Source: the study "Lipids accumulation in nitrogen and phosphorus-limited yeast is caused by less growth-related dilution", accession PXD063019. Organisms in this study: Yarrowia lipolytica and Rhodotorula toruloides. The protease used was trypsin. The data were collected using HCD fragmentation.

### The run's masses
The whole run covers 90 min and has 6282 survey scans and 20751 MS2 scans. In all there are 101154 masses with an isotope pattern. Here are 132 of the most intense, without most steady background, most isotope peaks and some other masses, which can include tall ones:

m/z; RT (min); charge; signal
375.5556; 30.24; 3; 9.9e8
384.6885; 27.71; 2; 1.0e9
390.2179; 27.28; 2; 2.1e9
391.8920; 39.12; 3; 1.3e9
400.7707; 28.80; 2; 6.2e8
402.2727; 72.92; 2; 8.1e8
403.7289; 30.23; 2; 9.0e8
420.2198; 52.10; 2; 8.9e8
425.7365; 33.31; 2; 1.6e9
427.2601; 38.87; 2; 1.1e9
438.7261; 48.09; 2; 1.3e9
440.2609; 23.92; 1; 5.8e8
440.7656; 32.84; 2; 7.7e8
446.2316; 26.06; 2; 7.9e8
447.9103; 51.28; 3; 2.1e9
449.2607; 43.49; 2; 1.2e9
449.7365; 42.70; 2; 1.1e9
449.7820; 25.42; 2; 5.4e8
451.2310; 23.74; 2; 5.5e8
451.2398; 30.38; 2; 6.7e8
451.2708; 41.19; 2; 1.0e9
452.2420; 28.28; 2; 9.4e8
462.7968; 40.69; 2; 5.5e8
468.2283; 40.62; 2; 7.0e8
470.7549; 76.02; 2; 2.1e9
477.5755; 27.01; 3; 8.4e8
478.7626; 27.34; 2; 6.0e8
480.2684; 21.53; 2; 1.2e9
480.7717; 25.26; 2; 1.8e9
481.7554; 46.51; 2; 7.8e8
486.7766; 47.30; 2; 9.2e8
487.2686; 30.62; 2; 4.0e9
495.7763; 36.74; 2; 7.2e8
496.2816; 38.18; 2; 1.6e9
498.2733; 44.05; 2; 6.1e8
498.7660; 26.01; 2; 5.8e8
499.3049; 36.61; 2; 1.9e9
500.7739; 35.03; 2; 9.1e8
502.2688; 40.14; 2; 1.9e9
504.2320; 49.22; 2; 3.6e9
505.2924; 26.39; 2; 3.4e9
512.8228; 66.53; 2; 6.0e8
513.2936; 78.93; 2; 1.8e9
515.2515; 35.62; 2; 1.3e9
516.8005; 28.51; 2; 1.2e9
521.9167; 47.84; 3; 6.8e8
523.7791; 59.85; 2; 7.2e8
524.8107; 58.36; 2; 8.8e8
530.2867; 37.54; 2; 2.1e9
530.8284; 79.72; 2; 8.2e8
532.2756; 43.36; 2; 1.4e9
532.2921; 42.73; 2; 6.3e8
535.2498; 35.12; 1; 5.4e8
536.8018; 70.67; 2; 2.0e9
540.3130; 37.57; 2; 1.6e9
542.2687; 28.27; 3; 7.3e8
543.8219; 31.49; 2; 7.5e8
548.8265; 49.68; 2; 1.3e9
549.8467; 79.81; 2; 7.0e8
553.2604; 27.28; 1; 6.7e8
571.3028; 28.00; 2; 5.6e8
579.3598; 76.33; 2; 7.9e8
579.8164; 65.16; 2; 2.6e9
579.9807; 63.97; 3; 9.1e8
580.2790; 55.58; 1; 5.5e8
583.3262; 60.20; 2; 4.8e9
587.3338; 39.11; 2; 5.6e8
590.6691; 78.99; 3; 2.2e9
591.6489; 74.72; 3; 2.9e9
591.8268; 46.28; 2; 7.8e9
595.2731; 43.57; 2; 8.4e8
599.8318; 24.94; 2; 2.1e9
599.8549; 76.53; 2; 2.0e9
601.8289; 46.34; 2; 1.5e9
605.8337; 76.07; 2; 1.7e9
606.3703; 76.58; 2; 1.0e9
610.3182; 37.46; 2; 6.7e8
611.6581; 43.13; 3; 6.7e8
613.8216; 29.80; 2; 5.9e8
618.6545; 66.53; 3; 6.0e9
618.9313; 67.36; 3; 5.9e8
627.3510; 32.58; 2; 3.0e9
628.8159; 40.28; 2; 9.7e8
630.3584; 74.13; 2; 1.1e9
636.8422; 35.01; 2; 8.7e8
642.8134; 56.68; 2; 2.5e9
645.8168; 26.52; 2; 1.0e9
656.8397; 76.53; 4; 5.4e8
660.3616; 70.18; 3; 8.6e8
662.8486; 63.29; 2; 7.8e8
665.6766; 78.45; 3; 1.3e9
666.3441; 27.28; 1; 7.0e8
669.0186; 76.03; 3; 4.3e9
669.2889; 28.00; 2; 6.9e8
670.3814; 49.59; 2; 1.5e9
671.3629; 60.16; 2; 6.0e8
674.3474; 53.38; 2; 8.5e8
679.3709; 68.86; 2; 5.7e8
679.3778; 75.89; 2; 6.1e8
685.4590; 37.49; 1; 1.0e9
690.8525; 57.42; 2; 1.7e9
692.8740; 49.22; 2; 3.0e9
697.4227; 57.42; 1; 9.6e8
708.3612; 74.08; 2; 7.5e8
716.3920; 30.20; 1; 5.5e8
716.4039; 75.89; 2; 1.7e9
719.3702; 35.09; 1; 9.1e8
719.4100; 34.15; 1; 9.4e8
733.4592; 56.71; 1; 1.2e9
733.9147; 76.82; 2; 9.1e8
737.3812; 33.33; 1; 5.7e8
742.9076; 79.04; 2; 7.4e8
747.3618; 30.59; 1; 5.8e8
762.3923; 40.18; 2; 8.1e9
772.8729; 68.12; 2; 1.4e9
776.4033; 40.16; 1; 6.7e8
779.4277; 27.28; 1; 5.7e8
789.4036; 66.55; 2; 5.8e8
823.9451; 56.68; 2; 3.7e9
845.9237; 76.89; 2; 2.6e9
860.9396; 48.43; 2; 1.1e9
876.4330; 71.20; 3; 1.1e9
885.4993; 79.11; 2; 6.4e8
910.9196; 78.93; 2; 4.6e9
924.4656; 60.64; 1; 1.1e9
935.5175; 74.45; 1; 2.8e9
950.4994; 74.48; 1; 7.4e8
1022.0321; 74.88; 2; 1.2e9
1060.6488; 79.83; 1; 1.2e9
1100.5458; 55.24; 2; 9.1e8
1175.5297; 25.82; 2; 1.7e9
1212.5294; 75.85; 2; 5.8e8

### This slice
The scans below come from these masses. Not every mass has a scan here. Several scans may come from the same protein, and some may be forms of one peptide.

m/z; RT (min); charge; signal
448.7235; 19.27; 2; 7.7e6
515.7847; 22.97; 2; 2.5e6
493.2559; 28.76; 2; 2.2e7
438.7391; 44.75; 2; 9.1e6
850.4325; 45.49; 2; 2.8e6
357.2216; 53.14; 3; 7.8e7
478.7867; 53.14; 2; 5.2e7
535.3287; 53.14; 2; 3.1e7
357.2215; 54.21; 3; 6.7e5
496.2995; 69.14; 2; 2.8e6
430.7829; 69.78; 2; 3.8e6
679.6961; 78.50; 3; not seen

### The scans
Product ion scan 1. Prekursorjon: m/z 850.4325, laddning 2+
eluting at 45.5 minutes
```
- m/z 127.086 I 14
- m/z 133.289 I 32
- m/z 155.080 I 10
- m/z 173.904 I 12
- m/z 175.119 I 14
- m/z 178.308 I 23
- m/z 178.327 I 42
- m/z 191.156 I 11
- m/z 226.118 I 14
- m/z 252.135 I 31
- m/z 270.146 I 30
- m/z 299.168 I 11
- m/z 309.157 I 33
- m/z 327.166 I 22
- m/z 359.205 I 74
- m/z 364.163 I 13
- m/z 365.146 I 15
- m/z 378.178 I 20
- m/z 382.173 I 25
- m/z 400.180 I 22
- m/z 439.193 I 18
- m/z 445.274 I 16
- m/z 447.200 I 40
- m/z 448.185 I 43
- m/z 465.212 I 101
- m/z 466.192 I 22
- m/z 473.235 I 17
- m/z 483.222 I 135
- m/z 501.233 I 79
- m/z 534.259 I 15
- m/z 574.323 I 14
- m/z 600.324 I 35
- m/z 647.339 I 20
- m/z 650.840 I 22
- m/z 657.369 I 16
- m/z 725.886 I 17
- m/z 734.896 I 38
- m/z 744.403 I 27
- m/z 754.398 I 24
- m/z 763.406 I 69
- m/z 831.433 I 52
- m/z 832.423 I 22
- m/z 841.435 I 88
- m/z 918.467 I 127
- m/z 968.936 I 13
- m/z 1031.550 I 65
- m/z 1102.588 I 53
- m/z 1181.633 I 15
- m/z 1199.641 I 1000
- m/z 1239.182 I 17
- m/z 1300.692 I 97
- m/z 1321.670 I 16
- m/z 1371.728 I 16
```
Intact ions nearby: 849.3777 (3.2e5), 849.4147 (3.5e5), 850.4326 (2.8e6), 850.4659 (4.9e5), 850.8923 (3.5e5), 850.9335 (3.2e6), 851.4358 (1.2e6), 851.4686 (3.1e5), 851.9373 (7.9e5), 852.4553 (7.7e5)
Sequence: SSGPATPALSSSANLPSR (firm, 99%)
Assignments:
127.086,int(GP-CO)
155.080,int(GP)
175.119,y1+
226.118,int(GPA)
252.135,int(PAT-H2O)
270.146,int(PAT)
327.166,int(GPAT)
359.205,y3+
382.173,b5-H2O+
400.180,b5+
473.235,a6+
483.222,b6-H2O+
501.233,b6+
600.324,y12++
657.369,y6+
725.886,y15-H2O++
734.896,y15++
744.403,y7+
754.398,y16-H2O++
763.406,y16++
831.433,y8+
841.435,prec-H2O++
918.467,y9+
1031.550,y10+
1102.588,y11+
1181.633,y12-H2O+
1199.641,y12+
1300.692,y13+
1371.728,y14+

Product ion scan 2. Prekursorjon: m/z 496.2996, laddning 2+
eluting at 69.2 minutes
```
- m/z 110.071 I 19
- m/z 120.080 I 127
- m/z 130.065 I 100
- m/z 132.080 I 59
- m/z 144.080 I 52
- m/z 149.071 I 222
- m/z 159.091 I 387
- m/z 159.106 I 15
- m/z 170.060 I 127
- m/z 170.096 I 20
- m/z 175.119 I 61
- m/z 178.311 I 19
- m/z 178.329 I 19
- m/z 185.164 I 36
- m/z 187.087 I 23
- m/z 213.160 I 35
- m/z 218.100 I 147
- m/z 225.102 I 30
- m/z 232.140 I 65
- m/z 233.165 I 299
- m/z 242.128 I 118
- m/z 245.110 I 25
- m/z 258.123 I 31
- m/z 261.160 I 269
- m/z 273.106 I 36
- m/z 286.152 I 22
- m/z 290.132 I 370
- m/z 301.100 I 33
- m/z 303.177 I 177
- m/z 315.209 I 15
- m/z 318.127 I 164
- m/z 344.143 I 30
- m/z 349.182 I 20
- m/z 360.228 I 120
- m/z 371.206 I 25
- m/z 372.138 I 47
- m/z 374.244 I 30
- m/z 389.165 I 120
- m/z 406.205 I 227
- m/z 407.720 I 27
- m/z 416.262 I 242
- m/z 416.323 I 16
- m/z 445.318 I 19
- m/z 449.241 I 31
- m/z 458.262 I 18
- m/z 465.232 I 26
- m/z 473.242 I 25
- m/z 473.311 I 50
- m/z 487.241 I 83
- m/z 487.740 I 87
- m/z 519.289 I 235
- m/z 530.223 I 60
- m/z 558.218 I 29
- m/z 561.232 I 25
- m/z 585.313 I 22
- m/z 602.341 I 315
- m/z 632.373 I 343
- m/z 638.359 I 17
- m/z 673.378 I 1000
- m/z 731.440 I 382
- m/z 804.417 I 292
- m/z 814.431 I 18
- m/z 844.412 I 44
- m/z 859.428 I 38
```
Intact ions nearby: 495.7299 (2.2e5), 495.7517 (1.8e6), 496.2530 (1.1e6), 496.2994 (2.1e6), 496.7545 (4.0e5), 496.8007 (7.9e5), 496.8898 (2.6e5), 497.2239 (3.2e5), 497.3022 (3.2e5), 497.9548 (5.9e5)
Sequence: FLVLLGSSR (firm, 99%)
Assignments:
120.080,imm F
175.119,y1+
233.165,a2+
261.160,b2+
349.182,y3+
360.228,b3+
406.205,y4+
445.318,a4+
473.311,b4+
519.289,y5+
632.373,y6+
731.440,y7+

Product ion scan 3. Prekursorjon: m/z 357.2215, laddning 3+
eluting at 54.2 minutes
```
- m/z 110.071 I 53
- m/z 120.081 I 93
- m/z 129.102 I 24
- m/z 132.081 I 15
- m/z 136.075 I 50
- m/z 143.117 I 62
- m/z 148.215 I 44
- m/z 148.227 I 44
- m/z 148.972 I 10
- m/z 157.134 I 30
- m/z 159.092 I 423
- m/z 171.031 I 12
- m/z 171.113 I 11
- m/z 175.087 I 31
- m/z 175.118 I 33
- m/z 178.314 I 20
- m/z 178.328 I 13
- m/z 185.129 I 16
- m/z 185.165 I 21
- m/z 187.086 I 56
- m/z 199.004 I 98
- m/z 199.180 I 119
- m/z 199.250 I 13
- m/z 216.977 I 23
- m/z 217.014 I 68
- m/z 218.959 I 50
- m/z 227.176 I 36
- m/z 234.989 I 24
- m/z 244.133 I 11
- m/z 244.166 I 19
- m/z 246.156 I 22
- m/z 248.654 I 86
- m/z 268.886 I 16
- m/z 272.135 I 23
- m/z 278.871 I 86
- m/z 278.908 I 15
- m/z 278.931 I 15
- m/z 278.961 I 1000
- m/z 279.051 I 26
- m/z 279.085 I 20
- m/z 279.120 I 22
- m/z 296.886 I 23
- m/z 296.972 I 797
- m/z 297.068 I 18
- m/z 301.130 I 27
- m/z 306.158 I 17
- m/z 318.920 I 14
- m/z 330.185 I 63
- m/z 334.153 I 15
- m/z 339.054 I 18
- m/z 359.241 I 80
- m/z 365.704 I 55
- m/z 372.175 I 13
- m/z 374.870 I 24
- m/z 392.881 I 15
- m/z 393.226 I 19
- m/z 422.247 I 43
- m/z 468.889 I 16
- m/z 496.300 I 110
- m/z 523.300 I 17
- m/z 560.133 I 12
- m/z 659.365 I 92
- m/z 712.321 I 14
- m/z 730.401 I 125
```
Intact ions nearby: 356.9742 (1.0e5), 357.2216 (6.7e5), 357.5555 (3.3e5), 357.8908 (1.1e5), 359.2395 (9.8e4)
Sequence: LLLAYHLAR (firm, 99%)
Assignments:
110.071,imm H
136.075,imm Y
175.118,y1+
199.180,a2+
227.176,b2+
246.156,y2+
248.654,y4++
330.185,y5++
359.241,y3+
365.704,y6++
422.247,y7++
496.300,y4+
659.365,y5+
730.401,y6+

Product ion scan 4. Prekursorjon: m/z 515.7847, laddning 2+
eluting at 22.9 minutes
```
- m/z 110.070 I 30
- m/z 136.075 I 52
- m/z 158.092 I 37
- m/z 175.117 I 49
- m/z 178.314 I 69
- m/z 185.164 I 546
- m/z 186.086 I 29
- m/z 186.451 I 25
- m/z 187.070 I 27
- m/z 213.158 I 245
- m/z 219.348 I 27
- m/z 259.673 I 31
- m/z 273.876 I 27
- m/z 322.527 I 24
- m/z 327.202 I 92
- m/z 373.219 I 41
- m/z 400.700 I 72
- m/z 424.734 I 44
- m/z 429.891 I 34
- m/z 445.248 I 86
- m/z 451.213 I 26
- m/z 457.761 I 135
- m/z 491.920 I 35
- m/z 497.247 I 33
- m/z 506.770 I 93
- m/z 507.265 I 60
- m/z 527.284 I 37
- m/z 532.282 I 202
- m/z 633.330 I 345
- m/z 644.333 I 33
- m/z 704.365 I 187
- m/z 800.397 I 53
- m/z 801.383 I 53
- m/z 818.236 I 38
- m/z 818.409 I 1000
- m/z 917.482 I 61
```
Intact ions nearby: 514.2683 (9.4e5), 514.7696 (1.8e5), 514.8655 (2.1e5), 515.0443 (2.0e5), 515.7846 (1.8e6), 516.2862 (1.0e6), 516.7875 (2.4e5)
Sequence: LVNATSGVNR (firm, 99%)
Assignments:
158.092,y1-NH3+
175.117,y1+
185.164,a2+
186.086,int(NA)
213.158,b2+
327.202,b3+
400.700,y8-H2O++
445.248,y4+
507.265,prec-NH3++
532.282,y5+
633.330,y6+
704.365,y7+
800.397,y8-H2O+
801.383,y8-NH3+
818.409,y8+
917.482,y9+

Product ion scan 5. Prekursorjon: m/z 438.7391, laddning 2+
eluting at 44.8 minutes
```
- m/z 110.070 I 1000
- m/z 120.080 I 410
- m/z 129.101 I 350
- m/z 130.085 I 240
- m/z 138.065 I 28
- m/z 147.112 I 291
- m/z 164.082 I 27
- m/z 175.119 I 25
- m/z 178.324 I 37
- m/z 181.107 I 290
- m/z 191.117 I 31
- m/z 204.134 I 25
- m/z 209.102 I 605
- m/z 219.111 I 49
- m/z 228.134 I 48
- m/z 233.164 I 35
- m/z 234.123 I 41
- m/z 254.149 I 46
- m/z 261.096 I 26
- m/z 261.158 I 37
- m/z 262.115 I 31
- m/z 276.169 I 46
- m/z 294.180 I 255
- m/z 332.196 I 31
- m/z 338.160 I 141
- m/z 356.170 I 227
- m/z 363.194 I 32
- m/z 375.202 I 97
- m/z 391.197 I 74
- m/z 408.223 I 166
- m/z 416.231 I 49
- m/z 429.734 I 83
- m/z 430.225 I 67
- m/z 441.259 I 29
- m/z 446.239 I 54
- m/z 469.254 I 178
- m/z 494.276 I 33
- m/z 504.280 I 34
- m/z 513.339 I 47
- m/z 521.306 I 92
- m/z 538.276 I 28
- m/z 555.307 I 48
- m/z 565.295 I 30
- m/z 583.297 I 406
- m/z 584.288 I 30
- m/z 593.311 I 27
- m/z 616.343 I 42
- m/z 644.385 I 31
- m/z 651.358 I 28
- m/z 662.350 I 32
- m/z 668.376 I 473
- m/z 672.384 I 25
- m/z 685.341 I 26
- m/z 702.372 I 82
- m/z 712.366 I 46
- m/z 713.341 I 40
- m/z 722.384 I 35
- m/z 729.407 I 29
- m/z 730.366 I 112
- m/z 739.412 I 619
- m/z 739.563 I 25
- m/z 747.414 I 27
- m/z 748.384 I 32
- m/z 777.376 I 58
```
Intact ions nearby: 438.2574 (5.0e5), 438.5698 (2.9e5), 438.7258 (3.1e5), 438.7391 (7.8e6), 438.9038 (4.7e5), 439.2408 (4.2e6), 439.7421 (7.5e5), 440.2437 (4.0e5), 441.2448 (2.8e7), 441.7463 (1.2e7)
Sequence: HAFLNFK (firm, 99%)
Assignments:
110.070,imm H
120.080,imm F
129.101,y1-H2O+
130.085,y1-NH3+
147.112,y1+
181.107,a2+
191.117,int(AF-CO)
209.102,b2+
219.111,int(AF)
228.134,int(LN)
261.158,y4++
276.169,y2-H2O+
294.180,y2+
332.196,int(AFL)
338.160,b3-H2O+
356.170,b3+
375.202,int(FLN)
391.197,y3-NH3+
408.223,y3+
429.734,prec-H2O++
430.225,prec-NH3++
441.259,a4+
446.239,int(AFLN)
469.254,b4+
504.280,y4-NH3+
521.306,y4+
583.297,b5+
668.376,y5+
702.372,a6+
713.341,b6-NH3+
722.384,y6-NH3+
730.366,b6+
739.412,y6+

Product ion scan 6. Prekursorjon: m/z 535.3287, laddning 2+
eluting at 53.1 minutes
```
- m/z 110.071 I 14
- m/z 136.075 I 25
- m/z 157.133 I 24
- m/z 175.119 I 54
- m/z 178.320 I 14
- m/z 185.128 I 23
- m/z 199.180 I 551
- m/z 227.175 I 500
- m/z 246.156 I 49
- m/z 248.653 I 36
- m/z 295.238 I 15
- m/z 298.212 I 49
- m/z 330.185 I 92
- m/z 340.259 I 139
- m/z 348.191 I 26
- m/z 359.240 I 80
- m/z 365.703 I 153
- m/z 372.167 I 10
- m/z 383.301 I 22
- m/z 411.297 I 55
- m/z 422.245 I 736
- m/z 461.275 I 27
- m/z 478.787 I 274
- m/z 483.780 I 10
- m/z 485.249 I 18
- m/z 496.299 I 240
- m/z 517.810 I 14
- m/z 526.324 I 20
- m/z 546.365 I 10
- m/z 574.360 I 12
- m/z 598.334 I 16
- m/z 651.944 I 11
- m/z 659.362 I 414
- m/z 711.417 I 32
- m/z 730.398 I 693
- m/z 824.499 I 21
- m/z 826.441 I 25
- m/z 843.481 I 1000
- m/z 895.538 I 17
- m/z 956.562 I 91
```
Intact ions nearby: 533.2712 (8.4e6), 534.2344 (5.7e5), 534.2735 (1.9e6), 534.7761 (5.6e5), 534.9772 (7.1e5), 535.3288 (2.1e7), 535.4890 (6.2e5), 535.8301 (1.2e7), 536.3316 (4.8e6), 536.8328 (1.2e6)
The same neutral mass as scan 3, in a different charge state. Recurring here: that scan's y3+, y4+, y4++, y5+, y5++, y6+, y6++ and y7++.
Sequence: LLLAYHLAR (firm, 99%)
Assignments:
110.071,imm H
136.075,imm Y
157.133,int(LA-CO)
175.119,y1+
185.128,int(LA)
199.180,a2+
227.175,b2+
246.156,y2+
248.653,y4++
298.212,int(LLA)
330.185,y5++
340.259,b3+
348.191,int(LAY)
359.240,y3+
365.703,y6++
372.167,int(AYH)
383.301,a4+
411.297,b4+
422.245,y7++
461.275,int(LLAY)
478.787,y8++
485.249,int(LAYH)
496.299,y4+
526.324,prec-H2O++
546.365,a5+
574.360,b5+
659.362,y5+
711.417,b6+
730.398,y6+
824.499,b7+
843.481,y7+
895.538,b8+
956.562,y8+

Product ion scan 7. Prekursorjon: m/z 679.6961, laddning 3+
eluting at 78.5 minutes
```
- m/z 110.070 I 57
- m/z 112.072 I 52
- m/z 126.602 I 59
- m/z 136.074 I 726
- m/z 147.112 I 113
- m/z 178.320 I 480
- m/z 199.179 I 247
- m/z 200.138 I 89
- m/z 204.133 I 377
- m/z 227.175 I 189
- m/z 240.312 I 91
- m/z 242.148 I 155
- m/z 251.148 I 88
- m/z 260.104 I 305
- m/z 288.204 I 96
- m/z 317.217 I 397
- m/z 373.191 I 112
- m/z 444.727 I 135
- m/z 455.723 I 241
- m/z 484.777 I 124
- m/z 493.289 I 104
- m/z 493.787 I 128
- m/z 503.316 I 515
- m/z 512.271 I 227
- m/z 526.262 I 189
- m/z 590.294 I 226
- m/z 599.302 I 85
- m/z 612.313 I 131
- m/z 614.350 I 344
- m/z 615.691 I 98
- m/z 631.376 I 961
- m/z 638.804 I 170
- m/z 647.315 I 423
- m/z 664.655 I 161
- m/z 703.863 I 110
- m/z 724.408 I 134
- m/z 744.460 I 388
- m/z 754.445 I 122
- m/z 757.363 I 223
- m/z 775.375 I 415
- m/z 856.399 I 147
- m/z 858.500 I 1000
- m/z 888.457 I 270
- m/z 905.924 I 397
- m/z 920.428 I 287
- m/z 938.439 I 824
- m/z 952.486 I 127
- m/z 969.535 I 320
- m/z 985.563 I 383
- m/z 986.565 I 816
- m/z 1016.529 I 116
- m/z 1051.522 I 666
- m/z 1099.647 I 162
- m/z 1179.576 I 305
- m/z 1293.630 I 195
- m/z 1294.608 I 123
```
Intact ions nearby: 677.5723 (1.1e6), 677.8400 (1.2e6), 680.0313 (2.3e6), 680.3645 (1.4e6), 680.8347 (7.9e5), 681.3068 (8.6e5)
Sequence: YPYHLTYLQNIQSVLGK (firm, 99%)
Assignments:
110.070,imm H
136.074,imm Y
147.112,y1+
204.133,y2+
242.148,int(LQ)
251.148,int(HL)
317.217,y3+
484.777,y9-H2O++
493.787,y9++
503.316,y5+
526.262,b8++
590.294,b9++
612.313,int(PYHLT)
614.350,y6-NH3+
631.376,y6+
638.804,b10-NH3++
647.315,b10++
703.863,b11++
744.460,y7+
757.363,b6-H2O+
775.375,b6+
858.500,y8+
920.428,b7-H2O+
938.439,b7+
969.535,y9-NH3+
986.565,y9+
1051.522,b8+
1099.647,y10+
1179.576,b9+
1293.630,b10+

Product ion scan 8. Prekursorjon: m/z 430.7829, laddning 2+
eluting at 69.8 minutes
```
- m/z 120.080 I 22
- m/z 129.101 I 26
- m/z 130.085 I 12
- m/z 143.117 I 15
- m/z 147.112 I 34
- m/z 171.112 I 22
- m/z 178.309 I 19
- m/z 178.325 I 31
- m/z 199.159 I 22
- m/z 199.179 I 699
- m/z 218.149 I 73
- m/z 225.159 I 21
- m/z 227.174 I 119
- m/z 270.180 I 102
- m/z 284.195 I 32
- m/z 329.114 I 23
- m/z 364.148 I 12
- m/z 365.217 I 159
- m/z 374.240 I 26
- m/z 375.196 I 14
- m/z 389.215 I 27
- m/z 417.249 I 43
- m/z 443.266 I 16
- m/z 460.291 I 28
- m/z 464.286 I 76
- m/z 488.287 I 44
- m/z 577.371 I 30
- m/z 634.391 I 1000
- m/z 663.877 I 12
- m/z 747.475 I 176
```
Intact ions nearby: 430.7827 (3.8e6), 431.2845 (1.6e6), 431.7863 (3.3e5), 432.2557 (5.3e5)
Sequence: LIGLVFAK (firm, 99%)
Assignments:
120.080,imm F
129.101,y1-H2O+
130.085,y1-NH3+
143.117,int(IG-CO)
147.112,y1+
171.112,int(IG)
199.179,a2+
218.149,y2+
227.174,b2+
270.180,int(GLV)
284.195,b3+
365.217,y3+
374.240,y7++
417.249,int(GLVF)
464.286,y4+
577.371,y5+
634.391,y6+
747.475,y7+

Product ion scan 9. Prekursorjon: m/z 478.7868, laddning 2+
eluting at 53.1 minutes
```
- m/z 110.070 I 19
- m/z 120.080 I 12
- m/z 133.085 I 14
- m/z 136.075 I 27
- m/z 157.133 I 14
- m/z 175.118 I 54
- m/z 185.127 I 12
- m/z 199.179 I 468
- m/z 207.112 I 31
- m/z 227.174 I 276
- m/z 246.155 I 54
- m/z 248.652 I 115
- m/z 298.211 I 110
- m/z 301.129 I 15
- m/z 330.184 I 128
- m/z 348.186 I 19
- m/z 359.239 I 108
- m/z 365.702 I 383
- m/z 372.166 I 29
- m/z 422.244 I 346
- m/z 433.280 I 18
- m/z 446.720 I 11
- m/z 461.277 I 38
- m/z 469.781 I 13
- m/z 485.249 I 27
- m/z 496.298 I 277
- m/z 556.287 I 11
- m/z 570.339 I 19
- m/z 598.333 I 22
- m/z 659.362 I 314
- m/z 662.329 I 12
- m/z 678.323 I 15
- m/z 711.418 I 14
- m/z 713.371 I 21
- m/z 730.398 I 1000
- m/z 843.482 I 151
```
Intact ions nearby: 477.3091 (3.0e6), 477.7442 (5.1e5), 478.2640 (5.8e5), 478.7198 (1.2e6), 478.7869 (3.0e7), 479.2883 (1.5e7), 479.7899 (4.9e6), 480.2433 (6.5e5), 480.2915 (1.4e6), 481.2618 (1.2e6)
Compared with scan 3, this peptide measures about 113.08 Da lighter. The peaks in common include that scan's y3+, y4+, y4++, y5+, y5++, y6+, y6++ and y7++.
Sequence: LLAYHLAR (firm, 99%)
Assignments:
110.070,imm H
136.075,imm Y
157.133,int(LA-CO)
175.118,y1+
185.127,int(LA)
199.179,a2+
227.174,b2+
246.155,y2+
248.652,y4++
298.211,b3+
301.129,int(YH)
330.184,y5++
359.239,y3+
365.702,y6++
372.166,int(AYH)
422.244,y7++
433.280,a4+
461.277,b4+
469.781,prec-H2O++
485.249,int(LAYH)
496.298,y4+
570.339,a5+
598.333,b5+
659.362,y5+
711.418,b6+
713.371,y6-NH3+
730.398,y6+
843.482,y7+

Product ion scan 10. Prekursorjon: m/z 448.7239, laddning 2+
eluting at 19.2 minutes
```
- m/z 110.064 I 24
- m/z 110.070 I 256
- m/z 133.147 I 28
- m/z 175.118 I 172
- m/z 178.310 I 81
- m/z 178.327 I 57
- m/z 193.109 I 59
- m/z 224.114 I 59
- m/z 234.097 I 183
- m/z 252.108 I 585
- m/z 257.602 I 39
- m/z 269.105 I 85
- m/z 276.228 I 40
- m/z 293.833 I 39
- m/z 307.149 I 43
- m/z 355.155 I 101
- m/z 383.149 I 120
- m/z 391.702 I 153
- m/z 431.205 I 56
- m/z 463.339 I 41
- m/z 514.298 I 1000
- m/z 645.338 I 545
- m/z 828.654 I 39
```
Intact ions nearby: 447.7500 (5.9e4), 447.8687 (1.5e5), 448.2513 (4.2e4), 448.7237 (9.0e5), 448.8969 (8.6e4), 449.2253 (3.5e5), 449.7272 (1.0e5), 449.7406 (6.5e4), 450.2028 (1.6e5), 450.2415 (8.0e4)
Sequence: GGHMPIER (firm, 99%)
Assignments:
110.070,imm H
175.118,y1+
224.114,a3+
234.097,b3-H2O+
252.108,b3+
269.105,int(HM)
355.155,a4+
383.149,b4+
391.702,y6++
514.298,y4+
645.338,y5+

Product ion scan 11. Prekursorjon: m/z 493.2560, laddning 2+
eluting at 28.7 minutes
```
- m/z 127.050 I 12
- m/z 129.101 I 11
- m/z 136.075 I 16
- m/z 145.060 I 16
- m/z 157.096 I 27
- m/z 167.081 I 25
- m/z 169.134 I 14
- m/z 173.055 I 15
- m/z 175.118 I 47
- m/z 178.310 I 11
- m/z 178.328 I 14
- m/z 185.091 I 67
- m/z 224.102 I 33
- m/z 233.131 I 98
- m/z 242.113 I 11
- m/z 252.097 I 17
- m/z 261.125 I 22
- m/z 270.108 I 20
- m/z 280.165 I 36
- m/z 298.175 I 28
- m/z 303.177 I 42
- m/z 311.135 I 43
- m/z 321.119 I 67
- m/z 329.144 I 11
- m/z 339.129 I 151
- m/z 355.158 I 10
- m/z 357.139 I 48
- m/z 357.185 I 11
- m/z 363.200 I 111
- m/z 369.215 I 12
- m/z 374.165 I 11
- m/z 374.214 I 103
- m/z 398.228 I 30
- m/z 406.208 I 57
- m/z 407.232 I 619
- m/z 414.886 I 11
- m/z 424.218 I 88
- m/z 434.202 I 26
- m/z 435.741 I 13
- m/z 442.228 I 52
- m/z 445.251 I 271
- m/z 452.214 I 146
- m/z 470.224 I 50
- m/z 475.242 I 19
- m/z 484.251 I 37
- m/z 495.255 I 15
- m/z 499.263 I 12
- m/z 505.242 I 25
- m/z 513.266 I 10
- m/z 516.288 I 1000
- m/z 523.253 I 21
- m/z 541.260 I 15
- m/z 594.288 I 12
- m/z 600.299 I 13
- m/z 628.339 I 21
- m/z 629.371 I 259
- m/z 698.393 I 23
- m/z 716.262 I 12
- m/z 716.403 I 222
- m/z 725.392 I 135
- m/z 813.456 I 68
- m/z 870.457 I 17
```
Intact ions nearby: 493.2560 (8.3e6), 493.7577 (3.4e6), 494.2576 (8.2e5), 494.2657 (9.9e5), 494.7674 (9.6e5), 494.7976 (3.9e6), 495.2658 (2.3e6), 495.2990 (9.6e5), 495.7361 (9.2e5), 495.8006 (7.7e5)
Sequence: N[+0.9840]GPSIAAAQR (firm, 99%)
Assignments:
145.060,a2+
157.096,int(PS-CO)
167.081,int(PS-H2O)
173.055,b2+
175.118,y1+
185.091,int(PS)
242.113,a3+
252.097,b3-H2O+
270.108,b3+
280.165,int(PSI-H2O)
298.175,int(PSI)
303.177,y2+
329.144,a4+
339.129,b4-H2O+
357.139,b4+
357.185,y3-NH3+
369.215,int(PSIA)
374.214,y3+
398.228,y8-H2O++
407.232,y8++
435.741,y9++
442.228,a5+
445.251,y4+
452.214,b5-H2O+
470.224,b5+
484.251,prec-H2O++
499.263,y5-NH3+
513.266,a6+
516.288,y5+
523.253,b6-H2O+
541.260,b6+
594.288,b7-H2O+
629.371,y6+
698.393,y7-H2O+
716.403,y7+
813.456,y8+

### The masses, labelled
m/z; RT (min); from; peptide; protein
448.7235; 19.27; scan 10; GGHMPIER; BY PROTMAP: gi|647400225|emb|CDR45511.1| RHTO0S11e01200g1_1 [Rhodosporidium toruloides] (A0A0K3CEV8)
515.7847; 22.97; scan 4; LVNATSGVNR; BY PROTMAP: gi|647400225|emb|CDR45511.1| RHTO0S11e01200g1_1 [Rhodosporidium toruloides] (A0A0K3CEV8)
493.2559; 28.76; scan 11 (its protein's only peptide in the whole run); N[+0.9840]GPSIAAAQR; Uncharacterized protein (A0A0K3CQ01) (rests on one peptide)
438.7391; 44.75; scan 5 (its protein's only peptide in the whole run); HAFLNFK; RHTO0S10e00188g1_1 (A0A061B4N8) (rests on one peptide)
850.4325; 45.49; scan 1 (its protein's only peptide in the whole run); SSGPATPALSSSANLPSR; PhoX domain-containing protein (A0A0K3CMM6) (rests on one peptide)
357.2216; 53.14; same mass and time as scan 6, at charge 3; LLLAYHLAR; ATP-citrate synthase (A0A0K3CJ29)
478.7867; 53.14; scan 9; LLAYHLAR; ATP-citrate synthase (A0A0K3CJ29)
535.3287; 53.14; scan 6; LLLAYHLAR; ATP-citrate synthase (A0A0K3CJ29)
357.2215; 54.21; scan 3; LLLAYHLAR; ATP-citrate synthase (A0A0K3CJ29)
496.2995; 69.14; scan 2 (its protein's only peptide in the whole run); FLVLLGSSR; Uncharacterized protein (A0A0K3CI42) (rests on one peptide)
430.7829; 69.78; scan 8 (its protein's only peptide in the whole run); LIGLVFAK; Chromatin modification-related protein EAF3 (A0A0K3CK49) (rests on one peptide)
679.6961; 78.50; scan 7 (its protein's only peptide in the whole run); YPYHLTYLQNIQSVLGK; Palmitoyltransferase PFA4 (A0A0K3CIZ7) (rests on one peptide)

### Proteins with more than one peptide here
- Scans 3, 6 and 9: 2 peptides of ATP-citrate synthase (FGENESH: predicted gene_11.31, A0A0K3CJ29). These scans cover residues 13-21 of its 1157 residues.
- Scans 4 and 10: 2 peptides of BY PROTMAP: gi|647400225|emb|CDR45511.1| RHTO0S11e01200g1_1 [Rhodosporidium toruloides] (FGENESH: predicted gene_3.43, A0A0K3CEV8). These scans cover residues 186-193 and 439-448 of its 533 residues.